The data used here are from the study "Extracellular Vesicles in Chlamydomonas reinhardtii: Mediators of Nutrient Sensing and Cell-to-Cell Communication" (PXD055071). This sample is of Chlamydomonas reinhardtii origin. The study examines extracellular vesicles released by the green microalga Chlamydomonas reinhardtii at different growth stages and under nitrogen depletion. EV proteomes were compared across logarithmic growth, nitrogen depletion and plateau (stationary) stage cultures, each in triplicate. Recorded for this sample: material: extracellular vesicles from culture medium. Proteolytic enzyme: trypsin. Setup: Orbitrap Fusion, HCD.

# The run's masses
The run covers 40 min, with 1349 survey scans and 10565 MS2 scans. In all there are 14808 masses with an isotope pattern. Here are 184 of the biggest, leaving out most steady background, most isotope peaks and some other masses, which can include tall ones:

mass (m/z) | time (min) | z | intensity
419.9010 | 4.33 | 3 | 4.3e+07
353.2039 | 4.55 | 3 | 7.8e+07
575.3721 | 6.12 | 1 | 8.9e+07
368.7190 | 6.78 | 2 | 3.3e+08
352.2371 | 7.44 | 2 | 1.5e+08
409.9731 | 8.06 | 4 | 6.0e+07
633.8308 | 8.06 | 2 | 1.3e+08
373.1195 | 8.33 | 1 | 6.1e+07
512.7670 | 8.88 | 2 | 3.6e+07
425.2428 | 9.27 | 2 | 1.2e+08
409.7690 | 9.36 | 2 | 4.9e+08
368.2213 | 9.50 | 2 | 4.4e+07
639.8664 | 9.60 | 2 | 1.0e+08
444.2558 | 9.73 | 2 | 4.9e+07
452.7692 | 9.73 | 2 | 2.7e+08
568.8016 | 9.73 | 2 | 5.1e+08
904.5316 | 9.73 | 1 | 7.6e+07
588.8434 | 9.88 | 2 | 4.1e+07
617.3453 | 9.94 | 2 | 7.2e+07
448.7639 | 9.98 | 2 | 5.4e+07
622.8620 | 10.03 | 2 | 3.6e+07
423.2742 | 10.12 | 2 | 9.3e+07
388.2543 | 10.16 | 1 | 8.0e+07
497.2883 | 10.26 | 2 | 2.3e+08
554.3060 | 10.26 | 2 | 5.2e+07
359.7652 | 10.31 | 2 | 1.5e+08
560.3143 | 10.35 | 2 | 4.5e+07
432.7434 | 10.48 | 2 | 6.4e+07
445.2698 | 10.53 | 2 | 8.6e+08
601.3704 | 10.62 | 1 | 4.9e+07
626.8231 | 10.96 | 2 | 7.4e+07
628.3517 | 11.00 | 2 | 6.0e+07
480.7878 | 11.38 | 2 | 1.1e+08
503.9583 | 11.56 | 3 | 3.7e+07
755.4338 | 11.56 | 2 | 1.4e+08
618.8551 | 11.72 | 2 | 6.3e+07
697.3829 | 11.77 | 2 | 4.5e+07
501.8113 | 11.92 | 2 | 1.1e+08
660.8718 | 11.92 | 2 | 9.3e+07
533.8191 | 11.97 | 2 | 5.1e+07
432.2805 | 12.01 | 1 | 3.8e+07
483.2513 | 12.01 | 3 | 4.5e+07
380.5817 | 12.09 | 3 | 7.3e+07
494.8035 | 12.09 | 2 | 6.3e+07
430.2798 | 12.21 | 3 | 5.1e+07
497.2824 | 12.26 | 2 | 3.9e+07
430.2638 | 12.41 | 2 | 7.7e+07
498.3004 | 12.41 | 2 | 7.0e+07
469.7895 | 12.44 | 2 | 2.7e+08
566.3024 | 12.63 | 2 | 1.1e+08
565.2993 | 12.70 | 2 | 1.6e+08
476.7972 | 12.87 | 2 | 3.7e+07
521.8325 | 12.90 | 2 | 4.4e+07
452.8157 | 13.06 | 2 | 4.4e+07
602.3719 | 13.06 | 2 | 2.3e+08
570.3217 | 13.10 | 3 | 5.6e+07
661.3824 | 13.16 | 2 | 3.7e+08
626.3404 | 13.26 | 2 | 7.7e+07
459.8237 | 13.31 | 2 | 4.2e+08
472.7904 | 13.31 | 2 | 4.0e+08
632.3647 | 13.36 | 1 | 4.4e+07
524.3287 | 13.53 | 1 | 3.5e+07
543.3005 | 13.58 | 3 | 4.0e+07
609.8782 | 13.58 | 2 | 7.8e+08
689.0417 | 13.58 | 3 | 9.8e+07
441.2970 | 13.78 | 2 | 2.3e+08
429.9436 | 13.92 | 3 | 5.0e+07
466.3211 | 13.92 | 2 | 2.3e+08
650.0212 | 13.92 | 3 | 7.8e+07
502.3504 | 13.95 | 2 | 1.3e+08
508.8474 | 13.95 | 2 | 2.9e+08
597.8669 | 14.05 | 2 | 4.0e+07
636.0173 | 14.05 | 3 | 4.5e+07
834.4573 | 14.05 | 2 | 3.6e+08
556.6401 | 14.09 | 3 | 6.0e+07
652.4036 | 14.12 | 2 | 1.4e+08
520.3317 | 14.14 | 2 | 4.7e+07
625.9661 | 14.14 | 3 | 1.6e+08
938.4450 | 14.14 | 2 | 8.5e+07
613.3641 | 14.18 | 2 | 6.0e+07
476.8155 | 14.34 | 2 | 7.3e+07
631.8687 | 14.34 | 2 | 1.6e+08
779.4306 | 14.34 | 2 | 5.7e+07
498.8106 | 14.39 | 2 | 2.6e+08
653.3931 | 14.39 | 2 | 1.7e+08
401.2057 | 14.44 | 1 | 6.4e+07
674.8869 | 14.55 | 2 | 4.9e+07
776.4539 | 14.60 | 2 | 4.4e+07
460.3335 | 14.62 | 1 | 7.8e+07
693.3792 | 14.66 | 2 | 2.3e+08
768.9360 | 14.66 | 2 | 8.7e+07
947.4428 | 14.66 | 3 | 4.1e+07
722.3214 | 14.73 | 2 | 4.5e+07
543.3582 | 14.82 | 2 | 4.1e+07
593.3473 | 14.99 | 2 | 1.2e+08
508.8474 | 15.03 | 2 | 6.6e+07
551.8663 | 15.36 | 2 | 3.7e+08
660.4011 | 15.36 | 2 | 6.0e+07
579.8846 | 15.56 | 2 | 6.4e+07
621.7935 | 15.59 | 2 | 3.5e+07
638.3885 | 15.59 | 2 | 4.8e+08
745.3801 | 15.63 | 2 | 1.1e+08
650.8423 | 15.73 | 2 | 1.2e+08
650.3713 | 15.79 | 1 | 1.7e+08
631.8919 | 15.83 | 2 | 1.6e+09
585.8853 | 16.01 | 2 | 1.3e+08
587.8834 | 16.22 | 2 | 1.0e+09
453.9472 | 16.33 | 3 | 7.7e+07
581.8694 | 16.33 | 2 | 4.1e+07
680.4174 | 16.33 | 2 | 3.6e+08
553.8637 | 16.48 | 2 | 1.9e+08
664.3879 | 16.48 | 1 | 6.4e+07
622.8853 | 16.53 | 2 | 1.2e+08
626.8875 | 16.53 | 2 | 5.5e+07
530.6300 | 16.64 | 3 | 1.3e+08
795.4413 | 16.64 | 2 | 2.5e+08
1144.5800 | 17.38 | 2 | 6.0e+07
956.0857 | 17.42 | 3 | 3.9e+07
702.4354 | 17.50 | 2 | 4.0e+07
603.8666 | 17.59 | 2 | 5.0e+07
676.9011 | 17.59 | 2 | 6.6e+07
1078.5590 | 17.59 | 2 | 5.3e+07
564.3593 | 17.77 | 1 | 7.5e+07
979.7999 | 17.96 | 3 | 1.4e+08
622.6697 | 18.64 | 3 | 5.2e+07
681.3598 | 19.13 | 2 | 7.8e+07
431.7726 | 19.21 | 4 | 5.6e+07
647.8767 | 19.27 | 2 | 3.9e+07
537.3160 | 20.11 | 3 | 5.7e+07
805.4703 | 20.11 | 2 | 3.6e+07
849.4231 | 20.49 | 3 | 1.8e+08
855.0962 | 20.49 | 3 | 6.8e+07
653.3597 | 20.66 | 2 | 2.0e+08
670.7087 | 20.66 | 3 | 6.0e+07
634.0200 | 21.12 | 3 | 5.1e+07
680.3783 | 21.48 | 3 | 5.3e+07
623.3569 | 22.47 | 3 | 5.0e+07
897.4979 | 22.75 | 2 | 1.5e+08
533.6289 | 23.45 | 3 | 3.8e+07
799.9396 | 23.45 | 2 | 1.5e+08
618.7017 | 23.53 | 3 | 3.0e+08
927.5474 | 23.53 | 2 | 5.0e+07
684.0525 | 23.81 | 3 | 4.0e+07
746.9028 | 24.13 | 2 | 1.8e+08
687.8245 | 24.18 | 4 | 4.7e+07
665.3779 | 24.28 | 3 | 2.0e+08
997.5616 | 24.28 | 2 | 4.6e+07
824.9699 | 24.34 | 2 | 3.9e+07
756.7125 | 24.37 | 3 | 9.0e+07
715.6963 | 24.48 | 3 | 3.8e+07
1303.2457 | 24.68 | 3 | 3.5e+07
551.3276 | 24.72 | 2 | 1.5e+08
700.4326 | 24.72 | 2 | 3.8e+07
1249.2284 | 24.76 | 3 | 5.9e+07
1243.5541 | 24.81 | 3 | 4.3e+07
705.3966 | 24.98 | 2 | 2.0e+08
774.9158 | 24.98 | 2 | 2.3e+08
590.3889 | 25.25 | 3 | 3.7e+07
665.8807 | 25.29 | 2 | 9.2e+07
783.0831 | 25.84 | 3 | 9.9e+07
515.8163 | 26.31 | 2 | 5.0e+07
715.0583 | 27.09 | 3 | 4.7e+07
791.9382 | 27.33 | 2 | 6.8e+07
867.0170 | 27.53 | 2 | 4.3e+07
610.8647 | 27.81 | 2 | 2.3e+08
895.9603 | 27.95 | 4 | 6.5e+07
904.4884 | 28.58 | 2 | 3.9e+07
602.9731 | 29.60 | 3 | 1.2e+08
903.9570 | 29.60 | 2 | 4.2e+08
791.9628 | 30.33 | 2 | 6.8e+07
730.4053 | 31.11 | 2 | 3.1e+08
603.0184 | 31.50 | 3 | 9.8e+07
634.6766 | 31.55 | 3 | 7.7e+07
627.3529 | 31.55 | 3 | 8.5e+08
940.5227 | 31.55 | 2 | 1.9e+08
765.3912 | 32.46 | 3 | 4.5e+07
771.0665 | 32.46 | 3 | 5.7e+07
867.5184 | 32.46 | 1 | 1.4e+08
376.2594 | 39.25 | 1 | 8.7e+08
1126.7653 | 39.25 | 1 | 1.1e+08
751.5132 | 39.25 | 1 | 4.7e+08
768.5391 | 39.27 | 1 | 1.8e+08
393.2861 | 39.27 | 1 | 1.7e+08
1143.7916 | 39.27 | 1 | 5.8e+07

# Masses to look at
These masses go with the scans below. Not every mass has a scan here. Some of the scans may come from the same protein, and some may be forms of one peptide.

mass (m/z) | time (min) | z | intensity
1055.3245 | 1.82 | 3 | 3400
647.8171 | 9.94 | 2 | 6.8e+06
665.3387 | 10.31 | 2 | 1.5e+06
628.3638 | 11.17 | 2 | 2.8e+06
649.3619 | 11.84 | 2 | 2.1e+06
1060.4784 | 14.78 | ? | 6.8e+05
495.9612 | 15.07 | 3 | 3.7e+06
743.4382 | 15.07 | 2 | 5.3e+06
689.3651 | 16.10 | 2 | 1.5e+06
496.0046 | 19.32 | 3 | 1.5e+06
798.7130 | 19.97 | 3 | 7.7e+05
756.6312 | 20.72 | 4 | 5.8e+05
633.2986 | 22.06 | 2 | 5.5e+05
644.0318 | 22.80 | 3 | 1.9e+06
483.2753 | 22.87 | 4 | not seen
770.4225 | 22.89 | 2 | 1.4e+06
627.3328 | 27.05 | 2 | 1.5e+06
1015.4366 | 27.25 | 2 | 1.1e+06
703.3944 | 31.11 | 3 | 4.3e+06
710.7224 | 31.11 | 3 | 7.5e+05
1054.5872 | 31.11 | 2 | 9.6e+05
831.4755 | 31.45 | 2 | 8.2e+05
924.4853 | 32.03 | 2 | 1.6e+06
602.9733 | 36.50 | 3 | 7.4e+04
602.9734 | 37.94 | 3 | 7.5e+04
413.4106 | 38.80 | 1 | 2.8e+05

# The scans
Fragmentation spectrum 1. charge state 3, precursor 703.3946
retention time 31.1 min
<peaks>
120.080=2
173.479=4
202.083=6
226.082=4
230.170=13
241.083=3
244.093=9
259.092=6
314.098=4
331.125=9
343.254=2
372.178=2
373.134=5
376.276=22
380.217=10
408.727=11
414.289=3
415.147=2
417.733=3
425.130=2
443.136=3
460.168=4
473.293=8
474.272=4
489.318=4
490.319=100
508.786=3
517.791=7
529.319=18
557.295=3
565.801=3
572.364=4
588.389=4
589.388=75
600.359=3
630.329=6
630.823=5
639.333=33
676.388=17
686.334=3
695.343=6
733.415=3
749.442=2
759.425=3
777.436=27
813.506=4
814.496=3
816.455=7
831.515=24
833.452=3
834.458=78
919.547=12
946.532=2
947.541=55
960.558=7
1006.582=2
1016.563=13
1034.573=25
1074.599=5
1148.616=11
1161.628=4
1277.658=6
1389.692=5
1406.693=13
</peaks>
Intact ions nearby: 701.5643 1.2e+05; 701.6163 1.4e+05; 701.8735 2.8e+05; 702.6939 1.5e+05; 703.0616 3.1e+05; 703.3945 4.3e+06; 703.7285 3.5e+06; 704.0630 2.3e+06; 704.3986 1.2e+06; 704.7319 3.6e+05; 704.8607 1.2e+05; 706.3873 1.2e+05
Sequence: [+229.1629]-LADFTGLSNEELVNK[+229.1629]
Conf.: almost certain, 99%
Next best: n/a
Source protein: Uncharacterized protein (CHLRE_06g259850v5, A8HXM1)
Peak identities:
120.080	immonium F
202.083	internal SN
226.082	internal NE-18
230.170	cleaved tag
241.083	internal EE-18
244.093	internal NE
259.092	internal EE
331.125	internal SNE
343.254	b1
372.178	internal EEL
373.134	internal NEE
376.276	y1
414.289	b2
460.168	internal SNEE
473.293	y2-17
490.319	y2
529.319	b3
572.364	y3-17
589.388	y3
676.388	b4
749.442	a5
759.425	b5-18
777.436	b5
813.506	y5-18
814.496	y5-17
831.515	y5
834.458	b6
919.547	a7
947.541	b7
960.558	y6
1006.582	a8
1016.563	b8-18
1034.573	b8
1074.599	y7
1148.616	b9
1161.628	y8
1277.658	b10
1406.693	b11

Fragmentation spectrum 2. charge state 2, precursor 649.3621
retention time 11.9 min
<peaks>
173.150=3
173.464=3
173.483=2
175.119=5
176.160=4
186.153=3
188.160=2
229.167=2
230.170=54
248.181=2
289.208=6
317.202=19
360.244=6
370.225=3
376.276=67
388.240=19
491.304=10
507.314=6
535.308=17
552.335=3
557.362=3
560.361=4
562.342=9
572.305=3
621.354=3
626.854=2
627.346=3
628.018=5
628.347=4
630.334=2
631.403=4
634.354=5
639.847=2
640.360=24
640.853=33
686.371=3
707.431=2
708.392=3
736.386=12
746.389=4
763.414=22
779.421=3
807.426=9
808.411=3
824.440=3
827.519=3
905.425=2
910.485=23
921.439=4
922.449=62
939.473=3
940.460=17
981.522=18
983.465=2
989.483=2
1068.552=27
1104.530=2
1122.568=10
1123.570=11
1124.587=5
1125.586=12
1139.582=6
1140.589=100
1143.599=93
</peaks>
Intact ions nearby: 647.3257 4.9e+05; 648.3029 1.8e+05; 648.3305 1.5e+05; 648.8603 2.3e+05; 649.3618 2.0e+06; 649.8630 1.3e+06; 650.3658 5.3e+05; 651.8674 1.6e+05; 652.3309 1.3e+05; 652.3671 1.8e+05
Sequence: [+229.1629]-SAFNSADK[+229.1629]
Conf.: more likely than not, 80%
Next best: n/a
Source protein: non-specific serine/threonine protein kinase (CHLRE_12g544400v5, A0A2K3D6M8), if the peptide is right
Peak identities:
230.170	cleaved tag
289.208	a1
317.202	b1
360.244	a2
376.276	y1
388.240	b2
491.304	y2
507.314	a3
535.308	b3
562.342	y3
640.360	precursor-18^2
640.853	precursor-17^2
708.392	a5
736.386	b5
746.389	y5-17
763.414	y5
779.421	a6
807.426	b6
905.425	b7-17
910.485	y6
922.449	b7
981.522	y7

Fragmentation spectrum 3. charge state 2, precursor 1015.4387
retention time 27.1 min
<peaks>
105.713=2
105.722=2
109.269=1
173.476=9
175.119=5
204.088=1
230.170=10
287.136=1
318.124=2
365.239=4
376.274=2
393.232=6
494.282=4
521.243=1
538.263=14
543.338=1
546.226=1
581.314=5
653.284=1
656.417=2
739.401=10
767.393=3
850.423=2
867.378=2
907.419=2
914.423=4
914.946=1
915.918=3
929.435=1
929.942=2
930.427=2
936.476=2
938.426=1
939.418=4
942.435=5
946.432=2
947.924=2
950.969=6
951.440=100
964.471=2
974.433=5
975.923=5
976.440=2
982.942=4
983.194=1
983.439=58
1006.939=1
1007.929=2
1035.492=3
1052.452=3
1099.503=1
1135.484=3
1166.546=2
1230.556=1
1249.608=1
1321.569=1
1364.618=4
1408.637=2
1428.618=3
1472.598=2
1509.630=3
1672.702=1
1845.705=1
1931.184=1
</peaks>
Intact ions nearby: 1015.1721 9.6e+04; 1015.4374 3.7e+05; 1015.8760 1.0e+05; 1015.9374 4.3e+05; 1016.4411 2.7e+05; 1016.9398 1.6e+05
Sequence: [+229.1629]-YTSWM[+15.9949]NAMM[+15.9949]DSFER
Conf.: highly likely, 85%
Next best: [+229.1629]-YTSWM[+15.9949]NAM[+15.9949]MDSFER - less likely, 15%
The site of the modification is ambiguous.
Source protein: Cell wall glycoprotein GP2 (gp2, A1KR25)
Peak identities for the leading candidate:
175.119	y1
230.170	cleaved tag
287.136	y2-17
365.239	a1
393.232	b1
494.282	b2
521.243	y4-17
538.263	y4
581.314	b3
653.284	y5
739.401	a4
767.393	b4
914.423	b5
964.471	b6-64
983.439	precursor-64^2
1006.939	precursor-17^2
1052.452	y9-64
1099.503	b7
1166.546	b8-64
1230.556	b8
1428.618	b10-64
1472.598	y12-64

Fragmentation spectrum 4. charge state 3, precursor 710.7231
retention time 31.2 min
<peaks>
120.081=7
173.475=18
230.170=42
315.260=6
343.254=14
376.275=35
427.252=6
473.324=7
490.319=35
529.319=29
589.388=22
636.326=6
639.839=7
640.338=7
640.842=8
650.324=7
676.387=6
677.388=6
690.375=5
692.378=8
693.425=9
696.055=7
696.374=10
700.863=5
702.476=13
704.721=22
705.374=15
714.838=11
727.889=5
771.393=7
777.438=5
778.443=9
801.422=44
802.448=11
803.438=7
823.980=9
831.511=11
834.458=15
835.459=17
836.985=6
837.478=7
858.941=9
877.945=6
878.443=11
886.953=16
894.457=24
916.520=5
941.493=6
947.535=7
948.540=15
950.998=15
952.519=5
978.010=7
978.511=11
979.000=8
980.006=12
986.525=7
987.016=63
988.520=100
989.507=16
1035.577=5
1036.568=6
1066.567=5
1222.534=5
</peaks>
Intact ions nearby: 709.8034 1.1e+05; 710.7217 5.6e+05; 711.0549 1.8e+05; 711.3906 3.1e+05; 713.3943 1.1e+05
Against scan 1, this peptide measures about 21.99 Da heavier. Recurring here: that scan's b4, b5, b6, b7, y1, y2, y3 and y5.
Sequence: [+229.1629]-LADFTGLSNEELVNK[+229.1629] with a sodium ion in place of a proton (+21.982 Da); the site is not settled
Conf.: highly likely, 90%
Next best: n/a
Source protein: Uncharacterized protein (CHLRE_06g259850v5, A8HXM1)
Peak identities:
120.081	immonium F
230.170	cleaved tag
315.260	a1
343.254	b1
376.275	y1
490.319	y2
529.319	b3
589.388	y3
639.839	y9-18^2
640.338	y9-17^2
640.842	y9-17^2 iso1
676.387	b4
702.476	y4
704.721	precursor-18^3
727.889	y11^2
777.438	b5
801.422	y12^2
831.511	y5
834.458	b6
858.941	y13^2
894.457	y14^2
947.535	b7

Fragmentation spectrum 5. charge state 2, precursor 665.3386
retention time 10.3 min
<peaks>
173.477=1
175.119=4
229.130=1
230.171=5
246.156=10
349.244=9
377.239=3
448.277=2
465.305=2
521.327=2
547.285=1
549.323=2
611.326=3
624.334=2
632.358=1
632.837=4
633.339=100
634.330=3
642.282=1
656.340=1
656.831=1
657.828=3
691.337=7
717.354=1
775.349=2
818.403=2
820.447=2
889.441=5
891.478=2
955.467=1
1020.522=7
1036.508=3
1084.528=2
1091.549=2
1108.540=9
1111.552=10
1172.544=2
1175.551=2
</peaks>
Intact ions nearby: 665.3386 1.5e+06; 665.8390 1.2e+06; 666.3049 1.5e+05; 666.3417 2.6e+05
Sequence: [+229.1629]-FATM[+15.9949]STAEAR
Conf.: highly likely, 95%
Next best: n/a
Source protein: non-specific serine/threonine protein kinase (CHLRE_12g544400v5, A0A2K3D6M8)
Peak identities:
175.119	y1
229.130	y2-17
230.171	cleaved tag
246.156	y2
349.244	a1
377.239	b1
448.277	b2
521.327	a3
547.285	y5
549.323	b3
632.358	b4-64
633.339	precursor-64^2
656.340	precursor-18^2
656.831	precursor-17^2
717.354	y7-64
818.403	y8-64
820.447	b6-64
889.441	y9-64
891.478	b7-64
955.467	b7
1020.522	b8-64
1084.528	b8

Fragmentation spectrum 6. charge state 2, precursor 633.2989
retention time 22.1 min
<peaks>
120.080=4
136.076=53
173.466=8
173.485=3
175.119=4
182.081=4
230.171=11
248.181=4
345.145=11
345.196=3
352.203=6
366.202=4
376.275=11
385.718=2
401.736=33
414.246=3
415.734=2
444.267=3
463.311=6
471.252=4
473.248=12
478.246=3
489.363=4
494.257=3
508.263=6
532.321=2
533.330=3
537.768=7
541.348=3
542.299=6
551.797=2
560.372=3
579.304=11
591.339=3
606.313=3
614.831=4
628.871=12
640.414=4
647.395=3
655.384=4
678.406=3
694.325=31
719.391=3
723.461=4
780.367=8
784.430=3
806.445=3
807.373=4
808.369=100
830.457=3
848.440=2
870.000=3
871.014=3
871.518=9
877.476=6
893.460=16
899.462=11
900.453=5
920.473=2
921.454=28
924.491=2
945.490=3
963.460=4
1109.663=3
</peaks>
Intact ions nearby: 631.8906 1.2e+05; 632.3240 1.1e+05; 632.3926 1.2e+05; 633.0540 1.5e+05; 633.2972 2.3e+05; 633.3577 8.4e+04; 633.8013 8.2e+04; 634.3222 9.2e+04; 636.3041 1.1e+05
Sequence: [+229.1629]-DYADNIYY
Conf.: almost certain, 99%
Next best: n/a
Source protein: Cell wall glycoprotein GP2 (gp2, A1KR25)
Peak identities:
136.076	immonium Y
182.081	y1
230.171	cleaved tag
345.145	y2
345.196	b1
508.263	b2
579.304	b3
694.325	b4
808.369	b5
893.460	a6
921.454	b6

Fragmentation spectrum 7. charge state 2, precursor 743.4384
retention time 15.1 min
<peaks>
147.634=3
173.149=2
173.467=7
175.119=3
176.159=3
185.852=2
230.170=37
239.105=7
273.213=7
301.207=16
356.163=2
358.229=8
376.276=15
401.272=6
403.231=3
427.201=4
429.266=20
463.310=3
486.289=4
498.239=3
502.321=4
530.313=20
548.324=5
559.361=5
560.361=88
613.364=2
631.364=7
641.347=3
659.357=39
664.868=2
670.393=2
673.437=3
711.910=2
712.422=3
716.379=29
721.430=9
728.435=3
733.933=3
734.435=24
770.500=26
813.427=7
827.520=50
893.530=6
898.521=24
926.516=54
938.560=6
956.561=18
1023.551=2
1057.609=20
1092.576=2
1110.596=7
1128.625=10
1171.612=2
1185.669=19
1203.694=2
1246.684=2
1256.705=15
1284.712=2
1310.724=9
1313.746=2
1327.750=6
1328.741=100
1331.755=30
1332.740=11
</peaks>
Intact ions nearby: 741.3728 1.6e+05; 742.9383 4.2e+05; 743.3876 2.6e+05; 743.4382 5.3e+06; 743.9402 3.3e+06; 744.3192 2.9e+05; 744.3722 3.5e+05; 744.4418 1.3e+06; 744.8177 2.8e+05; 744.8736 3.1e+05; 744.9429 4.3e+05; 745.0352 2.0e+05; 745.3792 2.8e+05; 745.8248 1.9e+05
Sequence: [+229.1629]-AGATQ[+0.9840]GPLPSK[+229.1629]
Conf.: almost certain, 99%
Next best: n/a
Source protein: Cell wall glycoprotein GP2 (gp2, A1KR25)
Peak identities:
230.170	cleaved tag
273.213	a1
301.207	b1
358.229	b2
376.276	y1
401.272	a3
429.266	b3
463.310	y2
502.321	a4
530.313	b4
560.361	y3
631.364	a5
641.347	b5-18
659.357	b5
716.379	b6
734.435	precursor-18^2
770.500	y5
813.427	b7
827.520	y6
898.521	a8
926.516	b8
956.561	y7
1057.609	y8
1110.596	b10
1185.669	y10

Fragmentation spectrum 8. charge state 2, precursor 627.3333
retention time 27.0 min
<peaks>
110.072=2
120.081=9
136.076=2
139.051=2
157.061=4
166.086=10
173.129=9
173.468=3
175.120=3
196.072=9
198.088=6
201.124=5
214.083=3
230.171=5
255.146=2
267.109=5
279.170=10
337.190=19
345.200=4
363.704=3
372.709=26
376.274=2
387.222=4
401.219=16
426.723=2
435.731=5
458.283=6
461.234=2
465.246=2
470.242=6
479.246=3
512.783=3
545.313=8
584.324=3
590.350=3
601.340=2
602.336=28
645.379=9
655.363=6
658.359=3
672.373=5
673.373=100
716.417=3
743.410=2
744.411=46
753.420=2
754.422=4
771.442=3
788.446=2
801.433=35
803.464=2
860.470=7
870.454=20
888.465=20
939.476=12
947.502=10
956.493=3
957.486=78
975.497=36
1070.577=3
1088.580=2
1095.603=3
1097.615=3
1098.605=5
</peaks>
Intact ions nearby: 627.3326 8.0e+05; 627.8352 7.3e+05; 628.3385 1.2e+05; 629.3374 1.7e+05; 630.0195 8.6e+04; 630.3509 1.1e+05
Sequence: [+229.1629]-DLSGAAGSSLF
Conf.: almost certain, 99%
Next best: n/a
Source protein: Cell wall glycoprotein GP2 (gp2, A1KR25)
Peak identities:
120.081	immonium F
166.086	y1
173.129	internal LS-28
201.124	internal LS
230.171	cleaved tag
279.170	y2
345.200	b1
458.283	b2
545.313	b3
584.324	b4-18
602.336	b4
645.379	a5
655.363	b5-18
673.373	b5
716.417	a6
744.411	b6
801.433	b7
860.470	a8
870.454	b8-18
888.465	b8
947.502	a9
957.486	b9-18
975.497	b9
1070.577	b10-18
1088.580	b10

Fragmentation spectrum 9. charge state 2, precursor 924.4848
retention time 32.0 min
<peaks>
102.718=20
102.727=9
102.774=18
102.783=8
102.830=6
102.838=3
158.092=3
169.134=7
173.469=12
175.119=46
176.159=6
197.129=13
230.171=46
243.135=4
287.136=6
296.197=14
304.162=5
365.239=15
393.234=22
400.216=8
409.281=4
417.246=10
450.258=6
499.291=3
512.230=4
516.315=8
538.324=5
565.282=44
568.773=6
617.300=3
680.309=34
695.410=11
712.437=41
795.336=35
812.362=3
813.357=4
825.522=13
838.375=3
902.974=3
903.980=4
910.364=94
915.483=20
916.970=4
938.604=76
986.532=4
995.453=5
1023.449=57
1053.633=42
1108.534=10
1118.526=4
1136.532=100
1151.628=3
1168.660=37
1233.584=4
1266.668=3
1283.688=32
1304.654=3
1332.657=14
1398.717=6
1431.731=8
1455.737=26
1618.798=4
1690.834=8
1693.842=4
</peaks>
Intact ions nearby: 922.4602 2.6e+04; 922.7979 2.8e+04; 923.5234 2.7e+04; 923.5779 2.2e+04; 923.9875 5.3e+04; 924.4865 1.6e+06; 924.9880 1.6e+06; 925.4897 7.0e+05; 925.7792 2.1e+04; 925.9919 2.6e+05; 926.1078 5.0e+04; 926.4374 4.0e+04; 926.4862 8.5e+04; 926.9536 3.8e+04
Sequence: [+229.1629]-YGDDDDLLPVVLER
Conf.: almost certain, 99%
Next best: n/a
Source protein: Putative aquaporin (CHLRE_12g549300v5, Q5VLJ9)
Peak identities:
158.092	y1-17
169.134	internal PV-28
175.119	y1
197.129	internal PV
230.171	cleaved tag
243.135	internal LE
287.136	y2-17
296.197	internal PVV
304.162	y2
365.239	a1
393.234	b1
400.216	y3-17
409.281	internal LPVV
417.246	y3
450.258	b2
499.291	y4-17
516.315	y4
538.324	internal PVVLE
565.282	b3
680.309	b4
695.410	y6-17
712.437	y6
795.336	b5
825.522	y7
910.364	b6
915.483	precursor-18^2
938.604	y8
995.453	a7
1023.449	b7
1053.633	y9
1108.534	a8
1118.526	b8-18
1136.532	b8
1151.628	y10-17
1168.660	y10
1233.584	b9
1266.668	y11-17
1283.688	y11
1304.654	a10
1332.657	b10
1398.717	y12
1431.731	b11
1455.737	y13

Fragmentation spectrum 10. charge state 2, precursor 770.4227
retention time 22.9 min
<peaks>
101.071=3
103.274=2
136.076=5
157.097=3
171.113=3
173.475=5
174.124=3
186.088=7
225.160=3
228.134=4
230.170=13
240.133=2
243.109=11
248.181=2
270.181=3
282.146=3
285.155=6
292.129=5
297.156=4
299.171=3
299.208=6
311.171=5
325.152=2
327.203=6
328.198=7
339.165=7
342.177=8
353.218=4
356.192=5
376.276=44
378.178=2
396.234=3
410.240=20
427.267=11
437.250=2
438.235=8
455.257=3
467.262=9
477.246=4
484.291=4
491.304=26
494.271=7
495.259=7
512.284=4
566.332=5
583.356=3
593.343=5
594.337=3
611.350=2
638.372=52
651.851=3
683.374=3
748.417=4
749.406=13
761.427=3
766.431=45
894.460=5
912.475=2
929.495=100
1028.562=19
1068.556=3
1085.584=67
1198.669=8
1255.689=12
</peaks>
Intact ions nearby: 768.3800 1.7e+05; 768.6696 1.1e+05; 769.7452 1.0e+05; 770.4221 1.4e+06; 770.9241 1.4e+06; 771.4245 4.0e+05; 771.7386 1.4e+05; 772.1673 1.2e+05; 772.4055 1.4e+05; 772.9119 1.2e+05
Sequence: VGQGLGVYQFDK[+229.1629]
Conf.: almost certain, 99%
Next best: n/a
Source protein: Ferritin (Fer1, Q8LRU1)
Peak identities:
101.071	immonium Q
136.076	immonium Y
157.097	b2
171.113	internal GL
186.088	internal GQ
228.134	internal GLG
230.170	cleaved tag
243.109	internal GQG
270.181	internal LGV
285.155	b3
292.129	internal YQ
299.171	internal QGL
325.152	b4-17
327.203	internal GLGV
342.177	b4
356.192	internal GQGL
376.276	y1
427.267	a5
437.250	b5-18
438.235	b5-17
455.257	b5
484.291	a6
491.304	y2
494.271	b6-18
495.259	b6-17
512.284	b6
583.356	a7
593.343	b7-18
611.350	b7
638.372	y3
683.374	y10-18^2
748.417	y4-18
749.406	y4-17
766.431	y4
912.475	y5-17
929.495	y5
1028.562	y6
1068.556	y7-17
1085.584	y7
1198.669	y8
1255.689	y9

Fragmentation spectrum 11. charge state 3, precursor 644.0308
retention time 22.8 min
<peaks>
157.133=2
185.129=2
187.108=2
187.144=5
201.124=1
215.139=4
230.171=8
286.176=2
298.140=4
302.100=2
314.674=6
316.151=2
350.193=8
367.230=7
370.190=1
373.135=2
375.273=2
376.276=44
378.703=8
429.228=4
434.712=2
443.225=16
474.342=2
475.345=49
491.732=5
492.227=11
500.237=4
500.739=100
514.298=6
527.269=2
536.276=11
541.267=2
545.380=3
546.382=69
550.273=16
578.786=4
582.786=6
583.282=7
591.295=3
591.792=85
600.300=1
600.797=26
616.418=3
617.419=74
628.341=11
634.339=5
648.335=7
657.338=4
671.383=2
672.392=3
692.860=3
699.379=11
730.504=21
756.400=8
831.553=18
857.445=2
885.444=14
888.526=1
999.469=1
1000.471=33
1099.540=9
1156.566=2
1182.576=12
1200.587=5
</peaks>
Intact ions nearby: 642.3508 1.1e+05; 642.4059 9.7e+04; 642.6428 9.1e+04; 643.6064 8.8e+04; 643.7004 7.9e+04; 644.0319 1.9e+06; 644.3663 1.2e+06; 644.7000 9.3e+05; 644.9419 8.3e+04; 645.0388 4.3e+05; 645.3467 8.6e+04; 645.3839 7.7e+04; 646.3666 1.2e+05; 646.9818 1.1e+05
Sequence: [+229.1629]-HFNAGEDVTLAAVK[+229.1629]
Conf.: almost certain, 99%
Next best: n/a
Source protein: Large ribosomal subunit protein uL15/eL18 domain-containing protein (CHLRE_14g612450v5, A0A2K3CXF2)
Peak identities:
157.133	internal LA-28
185.129	internal LA
187.144	internal TL-28
201.124	internal VT
215.139	internal TL
230.171	cleaved tag
286.176	internal TLA
298.140	internal DVT-18
302.100	internal GED
314.674	b3^2
316.151	internal DVT
350.193	b4^2
367.230	b1
370.190	b5-17^2
373.135	internal AGED
376.276	y1
378.703	b5^2
434.712	b6-17^2
443.225	b6^2
475.345	y2
491.732	b7-18^2
492.227	b7-17^2
500.739	b7^2
514.298	b2
541.267	b8-18^2
546.382	y3
550.273	b8^2
591.792	b9-18^2
600.797	b9^2
617.419	y4
628.341	b3
648.335	b10-18^2
657.338	b10^2
671.383	a4
692.860	b11^2
699.379	b4
730.504	y5
756.400	b5
831.553	y6
857.445	a6
885.444	b6
1000.471	b7
1099.540	b8
1182.576	b9-18
1200.587	b9

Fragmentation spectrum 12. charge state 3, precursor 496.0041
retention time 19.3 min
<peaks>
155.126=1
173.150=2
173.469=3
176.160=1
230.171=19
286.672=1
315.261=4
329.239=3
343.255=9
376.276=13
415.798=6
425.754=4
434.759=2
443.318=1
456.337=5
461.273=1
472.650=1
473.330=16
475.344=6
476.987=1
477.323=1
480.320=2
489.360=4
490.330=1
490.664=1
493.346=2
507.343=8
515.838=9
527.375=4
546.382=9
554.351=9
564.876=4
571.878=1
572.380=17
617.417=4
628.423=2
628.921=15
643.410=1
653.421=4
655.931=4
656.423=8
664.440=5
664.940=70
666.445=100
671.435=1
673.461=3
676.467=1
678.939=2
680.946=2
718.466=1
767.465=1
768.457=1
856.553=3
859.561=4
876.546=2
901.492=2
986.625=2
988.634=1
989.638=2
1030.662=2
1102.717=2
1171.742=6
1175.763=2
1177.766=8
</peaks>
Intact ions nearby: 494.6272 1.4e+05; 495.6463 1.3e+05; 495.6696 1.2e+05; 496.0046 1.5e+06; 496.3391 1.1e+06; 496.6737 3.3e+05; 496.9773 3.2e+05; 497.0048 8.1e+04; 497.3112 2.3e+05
Sequence: [+229.1629]-LLAEK[+229.1629]PK[+229.1629]
Conf.: highly likely, 95%
Next best: n/a
Source protein: Uncharacterized protein (CHLRE_17g709950v5, A0A2K3CPK4)
Peak identities:
230.171	cleaved tag
315.261	a1
343.255	b1
376.276	y1
415.798	y3^2
456.337	b2
473.330	y2
480.320	y4^2
490.330	precursor-17^3
490.664	precursor-17^3 iso1
507.343	b5^2
515.838	y5^2
527.375	b3
572.380	y6^2
628.423	a4
656.423	b4
671.435	internal LAEK[+229.1629]
1030.662	y5

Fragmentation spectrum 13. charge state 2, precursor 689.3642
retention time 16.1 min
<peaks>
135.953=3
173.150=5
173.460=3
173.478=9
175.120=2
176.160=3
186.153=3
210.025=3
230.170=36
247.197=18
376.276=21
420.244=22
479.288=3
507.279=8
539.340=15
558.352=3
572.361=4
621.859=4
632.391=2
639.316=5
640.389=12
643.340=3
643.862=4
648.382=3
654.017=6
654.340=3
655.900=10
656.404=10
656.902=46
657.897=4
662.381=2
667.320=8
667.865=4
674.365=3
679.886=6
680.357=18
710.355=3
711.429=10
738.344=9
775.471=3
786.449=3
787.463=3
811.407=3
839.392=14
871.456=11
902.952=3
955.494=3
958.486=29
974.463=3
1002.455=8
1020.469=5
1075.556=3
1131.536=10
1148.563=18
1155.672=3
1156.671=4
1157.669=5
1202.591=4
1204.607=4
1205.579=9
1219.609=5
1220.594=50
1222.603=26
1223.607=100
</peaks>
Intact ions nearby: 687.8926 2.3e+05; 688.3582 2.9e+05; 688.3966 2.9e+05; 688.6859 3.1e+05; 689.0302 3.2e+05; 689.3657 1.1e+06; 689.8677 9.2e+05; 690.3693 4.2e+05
Sequence: [+229.1629]-W[+3.9949]SC[+57.0215]ATYK[+229.1629]
Conf.: highly likely, 90%
Next best: n/a
Source protein: Cell wall glycoprotein GP2 (gp2, A1KR25)
Peak identities:
230.170	cleaved tag
376.276	y1
420.244	b1
479.288	a2
507.279	b2
539.340	y2
639.316	a3
640.389	y3
680.357	precursor-18^2
710.355	a4
711.429	y4
738.344	b4
839.392	b5
871.456	y5
958.486	y6
974.463	a6
1002.455	b6

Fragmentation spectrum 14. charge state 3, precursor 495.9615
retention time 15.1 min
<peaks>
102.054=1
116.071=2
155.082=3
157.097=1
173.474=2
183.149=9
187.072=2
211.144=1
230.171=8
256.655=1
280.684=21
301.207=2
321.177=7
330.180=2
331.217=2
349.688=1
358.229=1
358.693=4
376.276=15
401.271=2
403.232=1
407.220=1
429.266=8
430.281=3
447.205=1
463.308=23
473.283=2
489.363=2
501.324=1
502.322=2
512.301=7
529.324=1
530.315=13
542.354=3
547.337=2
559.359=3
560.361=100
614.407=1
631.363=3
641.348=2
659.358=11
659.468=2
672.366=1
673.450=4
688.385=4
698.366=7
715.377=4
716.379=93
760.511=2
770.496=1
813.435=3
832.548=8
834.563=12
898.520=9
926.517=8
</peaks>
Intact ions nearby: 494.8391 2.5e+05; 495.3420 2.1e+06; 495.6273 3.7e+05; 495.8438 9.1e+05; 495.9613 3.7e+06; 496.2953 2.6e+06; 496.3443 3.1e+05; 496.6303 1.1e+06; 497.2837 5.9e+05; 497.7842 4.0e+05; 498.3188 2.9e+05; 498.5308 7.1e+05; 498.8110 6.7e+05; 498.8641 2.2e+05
Same neutral mass as scan 7, at another charge and at about the same time. The peaks in common include scan 7's b5, b6, b7, b8, y1, y2, y3 and y5.
Sequence: [+229.1629]-AGATQ[+0.9840]GPLPSK[+229.1629]
Conf.: almost certain, 99%
Next best: n/a
Source protein: Cell wall glycoprotein GP2 (gp2, A1KR25)
Peak identities:
155.082	internal GP
183.149	internal PL-28
187.072	internal Q[+0.9840]G
211.144	internal PL
230.171	cleaved tag
280.684	y3^2
301.207	b1
358.229	b2
376.276	y1
401.271	a3
429.266	b3
463.308	y2
502.322	a4
512.301	b4-18
530.315	b4
542.354	y3-18
560.361	y3
631.363	a5
641.348	b5-18
659.358	b5
673.450	y4
688.385	a6
698.366	b6-18
716.379	b6
770.496	y5
813.435	b7
898.520	a8
926.517	b8

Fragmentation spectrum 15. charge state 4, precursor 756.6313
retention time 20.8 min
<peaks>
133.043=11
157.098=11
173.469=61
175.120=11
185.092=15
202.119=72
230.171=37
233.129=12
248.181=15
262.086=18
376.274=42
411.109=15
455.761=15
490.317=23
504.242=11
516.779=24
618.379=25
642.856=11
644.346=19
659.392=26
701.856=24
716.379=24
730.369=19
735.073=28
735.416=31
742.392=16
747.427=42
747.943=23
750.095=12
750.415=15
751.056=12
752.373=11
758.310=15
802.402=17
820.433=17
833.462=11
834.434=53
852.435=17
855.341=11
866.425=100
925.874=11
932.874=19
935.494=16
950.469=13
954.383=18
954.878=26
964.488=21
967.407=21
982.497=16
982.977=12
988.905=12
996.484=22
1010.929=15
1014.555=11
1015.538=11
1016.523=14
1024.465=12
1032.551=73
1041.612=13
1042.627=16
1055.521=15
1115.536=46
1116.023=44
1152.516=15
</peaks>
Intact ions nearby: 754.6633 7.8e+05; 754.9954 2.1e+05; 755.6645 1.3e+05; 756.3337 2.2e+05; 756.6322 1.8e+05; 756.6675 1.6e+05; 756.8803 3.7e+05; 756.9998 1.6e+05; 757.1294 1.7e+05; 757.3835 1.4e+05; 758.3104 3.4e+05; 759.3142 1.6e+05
Sequence: [+229.1629]-M[+15.9949]FFDGSK[+229.1629]DGSGQPYPTSEQNK[+229.1629]
Conf.: almost certain, 99%
Next best: n/a
Source protein: Cell wall glycoprotein GP2 (gp2, A1KR25)
Peak identities:
230.171	cleaved tag
376.274	y1
490.317	y2
516.779	y7^2
618.379	y3
644.346	b7^2
701.856	b8^2
730.369	b9^2
747.427	y4
752.373	precursor-17^4
802.402	b11^2
866.425	b12^2
935.494	y6
996.484	b14^2
1014.555	y7-18
1015.538	y7-17
1032.551	y7

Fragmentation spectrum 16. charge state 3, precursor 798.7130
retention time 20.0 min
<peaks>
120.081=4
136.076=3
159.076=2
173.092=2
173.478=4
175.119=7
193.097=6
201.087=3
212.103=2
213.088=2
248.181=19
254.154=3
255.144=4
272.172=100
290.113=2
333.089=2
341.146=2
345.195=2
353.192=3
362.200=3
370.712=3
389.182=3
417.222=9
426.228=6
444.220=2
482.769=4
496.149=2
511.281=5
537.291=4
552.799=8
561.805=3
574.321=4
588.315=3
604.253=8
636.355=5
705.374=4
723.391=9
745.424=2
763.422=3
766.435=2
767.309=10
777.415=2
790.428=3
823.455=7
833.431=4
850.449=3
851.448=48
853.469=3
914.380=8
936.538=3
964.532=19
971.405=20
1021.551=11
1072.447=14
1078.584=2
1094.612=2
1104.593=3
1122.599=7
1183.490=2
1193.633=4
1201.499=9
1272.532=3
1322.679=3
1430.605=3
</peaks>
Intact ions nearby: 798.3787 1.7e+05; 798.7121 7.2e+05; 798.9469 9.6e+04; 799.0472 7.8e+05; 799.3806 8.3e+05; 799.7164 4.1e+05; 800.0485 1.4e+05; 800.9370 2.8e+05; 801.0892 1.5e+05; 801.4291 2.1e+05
Sequence: no confident match

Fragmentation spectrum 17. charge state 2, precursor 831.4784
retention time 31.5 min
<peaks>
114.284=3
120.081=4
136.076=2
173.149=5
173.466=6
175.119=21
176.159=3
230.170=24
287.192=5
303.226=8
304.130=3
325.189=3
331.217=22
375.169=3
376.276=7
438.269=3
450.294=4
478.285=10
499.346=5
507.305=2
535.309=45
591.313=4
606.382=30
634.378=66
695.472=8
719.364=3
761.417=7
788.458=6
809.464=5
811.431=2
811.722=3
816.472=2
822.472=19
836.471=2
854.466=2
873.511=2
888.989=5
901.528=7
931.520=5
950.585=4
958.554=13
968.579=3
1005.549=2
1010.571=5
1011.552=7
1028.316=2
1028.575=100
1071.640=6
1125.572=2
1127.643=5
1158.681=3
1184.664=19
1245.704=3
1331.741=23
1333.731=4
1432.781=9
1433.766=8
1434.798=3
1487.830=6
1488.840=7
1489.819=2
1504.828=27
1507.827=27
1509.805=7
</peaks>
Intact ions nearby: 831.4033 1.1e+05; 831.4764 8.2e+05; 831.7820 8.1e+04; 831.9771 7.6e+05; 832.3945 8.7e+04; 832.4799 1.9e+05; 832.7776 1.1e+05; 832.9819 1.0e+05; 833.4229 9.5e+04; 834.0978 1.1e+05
Sequence: [+229.1629]-TFGVPGLGISSLER
Conf.: almost certain, 99%
Next best: n/a
Source protein: 2-oxoadipate dioxygenase/decarboxylase (CHLRE_07g342800v5, A0A2K3DKL5)
Peak identities:
120.081	immonium F
175.119	y1
230.170	cleaved tag
303.226	a1
325.189	internal PGLG
331.217	b1
438.269	internal PGLGI
450.294	a2
478.285	b2
535.309	b3
591.313	y5
606.382	a4
634.378	b4
761.417	y7
788.458	b6
822.472	precursor-18^2
901.528	b7
931.520	y9
958.554	b8
1010.571	y10-18
1011.552	y10-17
1028.575	y10
1071.640	b9
1127.643	y11
1158.681	b10
1184.664	y12
1245.704	b11
1331.741	y13
1487.830	b13
1488.840	b13 iso1

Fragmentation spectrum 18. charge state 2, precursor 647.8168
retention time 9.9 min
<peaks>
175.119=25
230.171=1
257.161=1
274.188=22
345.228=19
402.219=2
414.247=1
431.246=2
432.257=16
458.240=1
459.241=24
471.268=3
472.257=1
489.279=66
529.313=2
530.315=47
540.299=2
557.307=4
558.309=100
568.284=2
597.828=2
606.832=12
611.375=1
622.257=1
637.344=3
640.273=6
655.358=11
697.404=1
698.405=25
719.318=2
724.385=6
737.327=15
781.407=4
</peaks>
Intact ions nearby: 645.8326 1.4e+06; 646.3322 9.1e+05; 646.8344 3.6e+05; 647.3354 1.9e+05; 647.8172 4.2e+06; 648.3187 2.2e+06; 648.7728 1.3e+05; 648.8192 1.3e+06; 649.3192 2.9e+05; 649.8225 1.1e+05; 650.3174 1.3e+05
Sequence: [+229.1629]-DGGVPC[+47.9847]GSAVR
Conf.: highly likely, 90%
Next best: n/a
Source protein: Cell wall glycoprotein GP2 (gp2, A1KR25)
Peak identities:
175.119	y1
230.171	cleaved tag
257.161	y2-17
274.188	y2
345.228	y3
402.219	b2
414.247	y4-18
431.246	a3
432.257	y4
459.241	b3
471.268	y5-18
472.257	y5-17
489.279	y5
530.315	a4
540.299	b4-18
558.309	b4
622.257	y6-18
640.273	y6
655.358	b5
719.318	y7-18
737.327	y7

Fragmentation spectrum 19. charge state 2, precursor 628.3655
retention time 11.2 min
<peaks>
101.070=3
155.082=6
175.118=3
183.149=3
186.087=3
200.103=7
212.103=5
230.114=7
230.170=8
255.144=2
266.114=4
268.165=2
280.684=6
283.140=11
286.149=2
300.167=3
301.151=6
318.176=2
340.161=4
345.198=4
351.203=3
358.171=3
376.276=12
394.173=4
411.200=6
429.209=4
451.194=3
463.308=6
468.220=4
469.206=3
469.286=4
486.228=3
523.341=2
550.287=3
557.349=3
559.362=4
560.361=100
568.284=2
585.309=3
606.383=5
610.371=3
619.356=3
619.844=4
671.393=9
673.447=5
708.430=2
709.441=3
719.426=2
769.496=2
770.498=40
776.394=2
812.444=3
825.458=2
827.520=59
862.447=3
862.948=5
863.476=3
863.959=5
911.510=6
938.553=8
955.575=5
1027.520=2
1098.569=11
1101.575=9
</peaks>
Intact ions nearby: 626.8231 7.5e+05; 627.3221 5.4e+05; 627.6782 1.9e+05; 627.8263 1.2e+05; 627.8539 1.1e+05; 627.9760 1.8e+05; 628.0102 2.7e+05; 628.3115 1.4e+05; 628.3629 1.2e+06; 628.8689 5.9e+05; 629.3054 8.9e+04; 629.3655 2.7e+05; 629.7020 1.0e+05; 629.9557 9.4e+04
Compared with scan 7, this peptide measures about 230.15 Da lighter. Recurring here: scan 7's y1, y2, y3, y5 and y6. Moved by the same mass: scan 7's b5 to 429.209, b6 to 486.228.
Sequence: AGATQGPLPSK[+229.1629]
Conf.: almost certain, 99%
Next best: n/a
Source protein: Cell wall glycoprotein GP2 (gp2, A1KR25)
Peak identities:
101.070	a2
155.082	internal GP
186.087	internal QG
200.103	b3
212.103	internal TQ-18
230.114	internal TQ
230.170	cleaved tag
268.165	internal GPL
283.140	b4-18
301.151	b4
358.171	internal GATQ
376.276	y1
411.200	b5-18
429.209	b5
463.308	y2
468.220	b6-18
469.206	b6-17
469.286	y7-18^2
486.228	b6
560.361	y3
619.356	precursor-18^2
673.447	y4
770.498	y5
776.394	b9-17
827.520	y6
862.447	b10-18
938.553	y7-17
955.575	y7

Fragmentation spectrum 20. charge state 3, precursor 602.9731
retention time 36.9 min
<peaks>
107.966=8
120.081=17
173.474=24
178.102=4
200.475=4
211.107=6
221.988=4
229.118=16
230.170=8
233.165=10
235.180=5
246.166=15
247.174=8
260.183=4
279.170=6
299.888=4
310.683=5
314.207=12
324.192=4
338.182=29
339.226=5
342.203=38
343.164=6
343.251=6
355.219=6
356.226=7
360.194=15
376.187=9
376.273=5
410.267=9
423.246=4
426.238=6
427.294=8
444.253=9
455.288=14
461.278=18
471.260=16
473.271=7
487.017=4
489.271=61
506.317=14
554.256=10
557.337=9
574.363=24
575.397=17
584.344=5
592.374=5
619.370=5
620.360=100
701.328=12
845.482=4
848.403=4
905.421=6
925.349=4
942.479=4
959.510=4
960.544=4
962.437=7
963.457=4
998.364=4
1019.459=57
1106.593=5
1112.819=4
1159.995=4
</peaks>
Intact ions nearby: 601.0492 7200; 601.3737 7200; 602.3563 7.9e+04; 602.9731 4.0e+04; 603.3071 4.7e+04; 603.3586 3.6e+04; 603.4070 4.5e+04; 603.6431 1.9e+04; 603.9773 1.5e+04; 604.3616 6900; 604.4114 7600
Sequence: [+229.1629]-LYNPAGGGFFTDYR
Conf.: almost certain, 99%
Next best: n/a
Source protein: Cell wall glycoprotein GP2 (gp2, A1KR25)
Peak identities:
120.081	immonium F
230.170	cleaved tag
338.182	y2
343.251	b1
506.317	b2
554.256	y4
592.374	a3
620.360	b3
701.328	y5
845.482	b6
848.403	y6
905.421	y7
942.479	b8-17
959.510	b8
962.437	y8
1019.459	y9
1106.593	b9

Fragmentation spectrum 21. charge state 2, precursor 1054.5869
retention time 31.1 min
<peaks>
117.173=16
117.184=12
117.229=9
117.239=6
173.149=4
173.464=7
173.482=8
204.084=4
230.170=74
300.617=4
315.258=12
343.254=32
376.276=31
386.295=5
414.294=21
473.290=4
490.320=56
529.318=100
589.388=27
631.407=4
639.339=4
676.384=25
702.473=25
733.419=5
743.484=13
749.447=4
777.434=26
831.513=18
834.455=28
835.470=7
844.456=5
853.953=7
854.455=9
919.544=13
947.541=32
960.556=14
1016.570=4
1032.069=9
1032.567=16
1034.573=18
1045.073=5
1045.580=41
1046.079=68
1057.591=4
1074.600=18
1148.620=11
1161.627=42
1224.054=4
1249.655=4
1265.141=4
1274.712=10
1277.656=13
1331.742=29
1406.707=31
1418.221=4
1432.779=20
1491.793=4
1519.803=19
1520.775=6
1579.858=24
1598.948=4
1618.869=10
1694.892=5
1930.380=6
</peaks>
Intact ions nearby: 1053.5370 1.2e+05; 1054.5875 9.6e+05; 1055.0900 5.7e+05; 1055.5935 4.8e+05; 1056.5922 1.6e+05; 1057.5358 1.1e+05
Same neutral mass as scan 1, in a different charge state and at about the same time. Recurring here: scan 1's b11, y1, y2, y3, y5, y6, y7 and y8.
Sequence: [+229.1629]-LADFTGLSNEELVNK[+229.1629]
Conf.: almost certain, 99%
Next best: n/a
Source protein: Uncharacterized protein (CHLRE_06g259850v5, A8HXM1)
Peak identities:
230.170	cleaved tag
315.258	a1
343.254	b1
376.276	y1
386.295	a2
414.294	b2
473.290	y2-17
490.320	y2
529.318	b3
589.388	y3
676.384	b4
702.473	y4
777.434	b5
831.513	y5
834.455	b6
919.544	a7
947.541	b7
960.556	y6
1016.570	b8-18
1034.573	b8
1045.580	precursor-18^2
1046.079	precursor-17^2
1074.600	y7
1148.620	b9
1161.627	y8
1274.712	y9
1277.656	b10
1331.742	y10
1406.707	b11
1432.779	y11
1491.793	a12
1519.803	b12
1579.858	y12
1618.869	b13
1694.892	y13

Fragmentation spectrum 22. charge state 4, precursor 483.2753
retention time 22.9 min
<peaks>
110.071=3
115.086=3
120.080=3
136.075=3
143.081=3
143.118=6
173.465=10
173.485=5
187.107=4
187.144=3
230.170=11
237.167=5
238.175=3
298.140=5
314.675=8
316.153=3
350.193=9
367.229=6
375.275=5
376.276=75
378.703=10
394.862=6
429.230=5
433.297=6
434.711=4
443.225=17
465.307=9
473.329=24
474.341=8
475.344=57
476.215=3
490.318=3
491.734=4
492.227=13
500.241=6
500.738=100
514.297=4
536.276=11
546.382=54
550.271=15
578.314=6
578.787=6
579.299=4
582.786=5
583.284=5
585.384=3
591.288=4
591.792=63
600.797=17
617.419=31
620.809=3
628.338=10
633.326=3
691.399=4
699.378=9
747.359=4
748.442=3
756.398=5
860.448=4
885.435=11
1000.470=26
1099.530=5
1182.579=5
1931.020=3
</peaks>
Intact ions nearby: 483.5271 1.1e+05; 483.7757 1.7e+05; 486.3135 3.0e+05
The same neutral mass as scan 11, at another charge and at about the same time. Shared peaks include scan 11's b7^2, b8, b8^2, b9^2, y1, y2, y3 and y4.
Sequence: [+229.1629]-HFNAGEDVTLAAVK[+229.1629]
Conf.: almost certain, 99%
Next best: n/a
Source protein: Large ribosomal subunit protein uL15/eL18 domain-containing protein (CHLRE_14g612450v5, A0A2K3CXF2)
Peak identities:
110.071	immonium H
115.086	internal AA-28
120.080	immonium F
143.081	internal AA
230.170	cleaved tag
238.175	y2^2
298.140	internal DVT-18
314.675	b3^2
316.153	internal DVT
350.193	b4^2
367.229	b1
376.276	y1
378.703	b5^2
434.711	b6-17^2
443.225	b6^2
475.344	y2
491.734	b7-18^2
492.227	b7-17^2
500.738	b7^2
514.297	b2
546.382	y3
550.271	b8^2
591.792	b9-18^2
600.797	b9^2
617.419	y4
628.338	b3
699.378	b4
756.398	b5
885.435	b6
1000.470	b7
1099.530	b8
1182.579	b9-18

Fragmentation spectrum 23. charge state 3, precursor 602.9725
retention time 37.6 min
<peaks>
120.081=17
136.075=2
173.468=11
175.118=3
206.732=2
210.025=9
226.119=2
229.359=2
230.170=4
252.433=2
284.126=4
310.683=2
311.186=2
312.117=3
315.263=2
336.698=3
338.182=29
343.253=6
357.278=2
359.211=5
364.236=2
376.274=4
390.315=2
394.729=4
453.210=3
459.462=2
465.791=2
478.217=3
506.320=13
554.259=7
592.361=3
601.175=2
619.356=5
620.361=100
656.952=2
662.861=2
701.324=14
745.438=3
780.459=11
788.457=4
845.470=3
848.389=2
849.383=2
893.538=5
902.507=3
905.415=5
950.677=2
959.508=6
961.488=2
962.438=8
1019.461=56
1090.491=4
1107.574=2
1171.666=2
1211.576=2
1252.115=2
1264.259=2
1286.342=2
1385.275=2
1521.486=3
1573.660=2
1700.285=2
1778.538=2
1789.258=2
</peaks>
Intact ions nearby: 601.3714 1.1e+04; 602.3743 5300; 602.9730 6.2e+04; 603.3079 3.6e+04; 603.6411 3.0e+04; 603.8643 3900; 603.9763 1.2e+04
The same precursor as scan 20. Recurring here: scan 20's b8, y2, y4, y5, y6, y7, y8 and y9.
Sequence: [+229.1629]-LYNPAGGGFFTDYR
Conf.: almost certain, 99%
Next best: n/a
Source protein: Cell wall glycoprotein GP2 (gp2, A1KR25)
Peak identities:
120.081	immonium F
136.075	immonium Y
175.118	y1
226.119	internal PAG
230.170	cleaved tag
315.263	a1
338.182	y2
343.253	b1
453.210	y3
506.320	b2
554.259	y4
592.361	a3
620.361	b3
701.324	y5
788.457	b5
845.470	b6
848.389	y6
902.507	b7
905.415	y7
959.508	b8
962.438	y8
1019.461	y9
1090.491	y10

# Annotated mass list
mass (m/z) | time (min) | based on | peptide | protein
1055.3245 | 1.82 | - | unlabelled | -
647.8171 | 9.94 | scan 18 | [+229.1629]-DGGVPC[+47.9847]GSAVR | gp2
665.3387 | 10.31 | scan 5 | [+229.1629]-FATM[+15.9949]STAEAR | non-specific serine/threonine protein kinase (A0A2K3D6M8)
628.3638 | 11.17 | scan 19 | AGATQGPLPSK[+229.1629] | gp2
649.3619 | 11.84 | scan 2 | [+229.1629]-SAFNSADK[+229.1629] (uncertain) | non-specific serine/threonine protein kinase (A0A2K3D6M8), if the peptide is right
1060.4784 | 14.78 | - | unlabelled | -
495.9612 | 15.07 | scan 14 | [+229.1629]-AGATQ[+0.9840]GPLPSK[+229.1629] | gp2
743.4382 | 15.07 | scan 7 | [+229.1629]-AGATQ[+0.9840]GPLPSK[+229.1629] | gp2
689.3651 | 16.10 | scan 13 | [+229.1629]-W[+3.9949]SC[+57.0215]ATYK[+229.1629] | gp2
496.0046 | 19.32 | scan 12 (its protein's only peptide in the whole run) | [+229.1629]-LLAEK[+229.1629]PK[+229.1629] | Uncharacterized protein (A0A2K3CPK4) (rests on one peptide)
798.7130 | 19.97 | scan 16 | unlabelled | -
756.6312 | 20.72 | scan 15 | [+229.1629]-M[+15.9949]FFDGSK[+229.1629]DGSGQPYPTSEQNK[+229.1629] | gp2
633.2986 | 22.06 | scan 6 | [+229.1629]-DYADNIYY | gp2
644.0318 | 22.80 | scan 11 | [+229.1629]-HFNAGEDVTLAAVK[+229.1629] | Large ribosomal subunit protein uL15/eL18 domain-containing protein (A0A2K3CXF2)
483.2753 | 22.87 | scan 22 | [+229.1629]-HFNAGEDVTLAAVK[+229.1629] | Large ribosomal subunit protein uL15/eL18 domain-containing protein (A0A2K3CXF2)
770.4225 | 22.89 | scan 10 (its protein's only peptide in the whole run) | VGQGLGVYQFDK[+229.1629] | Fer1 (rests on one peptide)
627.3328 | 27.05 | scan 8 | [+229.1629]-DLSGAAGSSLF | gp2
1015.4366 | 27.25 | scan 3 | [+229.1629]-YTSWM[+15.9949]NAMM[+15.9949]DSFER (site uncertain) | gp2
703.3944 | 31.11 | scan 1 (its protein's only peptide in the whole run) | [+229.1629]-LADFTGLSNEELVNK[+229.1629] | Uncharacterized protein (A8HXM1) (rests on one peptide)
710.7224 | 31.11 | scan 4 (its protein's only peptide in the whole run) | [+229.1629]-LADFTGLSNEELVNK[+229.1629] plus a sodium ion in place of a proton (+21.982 Da), site not determined | Uncharacterized protein (A8HXM1) (rests on one peptide)
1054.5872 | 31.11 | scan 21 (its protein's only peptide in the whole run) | [+229.1629]-LADFTGLSNEELVNK[+229.1629] | Uncharacterized protein (A8HXM1) (rests on one peptide)
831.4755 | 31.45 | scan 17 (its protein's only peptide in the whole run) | [+229.1629]-TFGVPGLGISSLER | 2-oxoadipate dioxygenase/decarboxylase (A0A2K3DKL5) (rests on one peptide)
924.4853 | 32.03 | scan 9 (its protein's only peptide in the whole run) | [+229.1629]-YGDDDDLLPVVLER | Putative aquaporin (Q5VLJ9) (rests on one peptide)
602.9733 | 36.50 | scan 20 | [+229.1629]-LYNPAGGGFFTDYR | gp2
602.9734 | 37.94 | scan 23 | [+229.1629]-LYNPAGGGFFTDYR | gp2
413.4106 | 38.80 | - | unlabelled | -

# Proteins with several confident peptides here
- Scans 3, 6, 7, 8, 13, 14, 15, 18, 19, 20 and 23: 8 peptides of Cell wall glycoprotein GP2 (gp2, A1KR25). These scans cover residues 96-103, 171-177, 200-221, 412-432, 841-854 and 906-930 of its 1226 residues.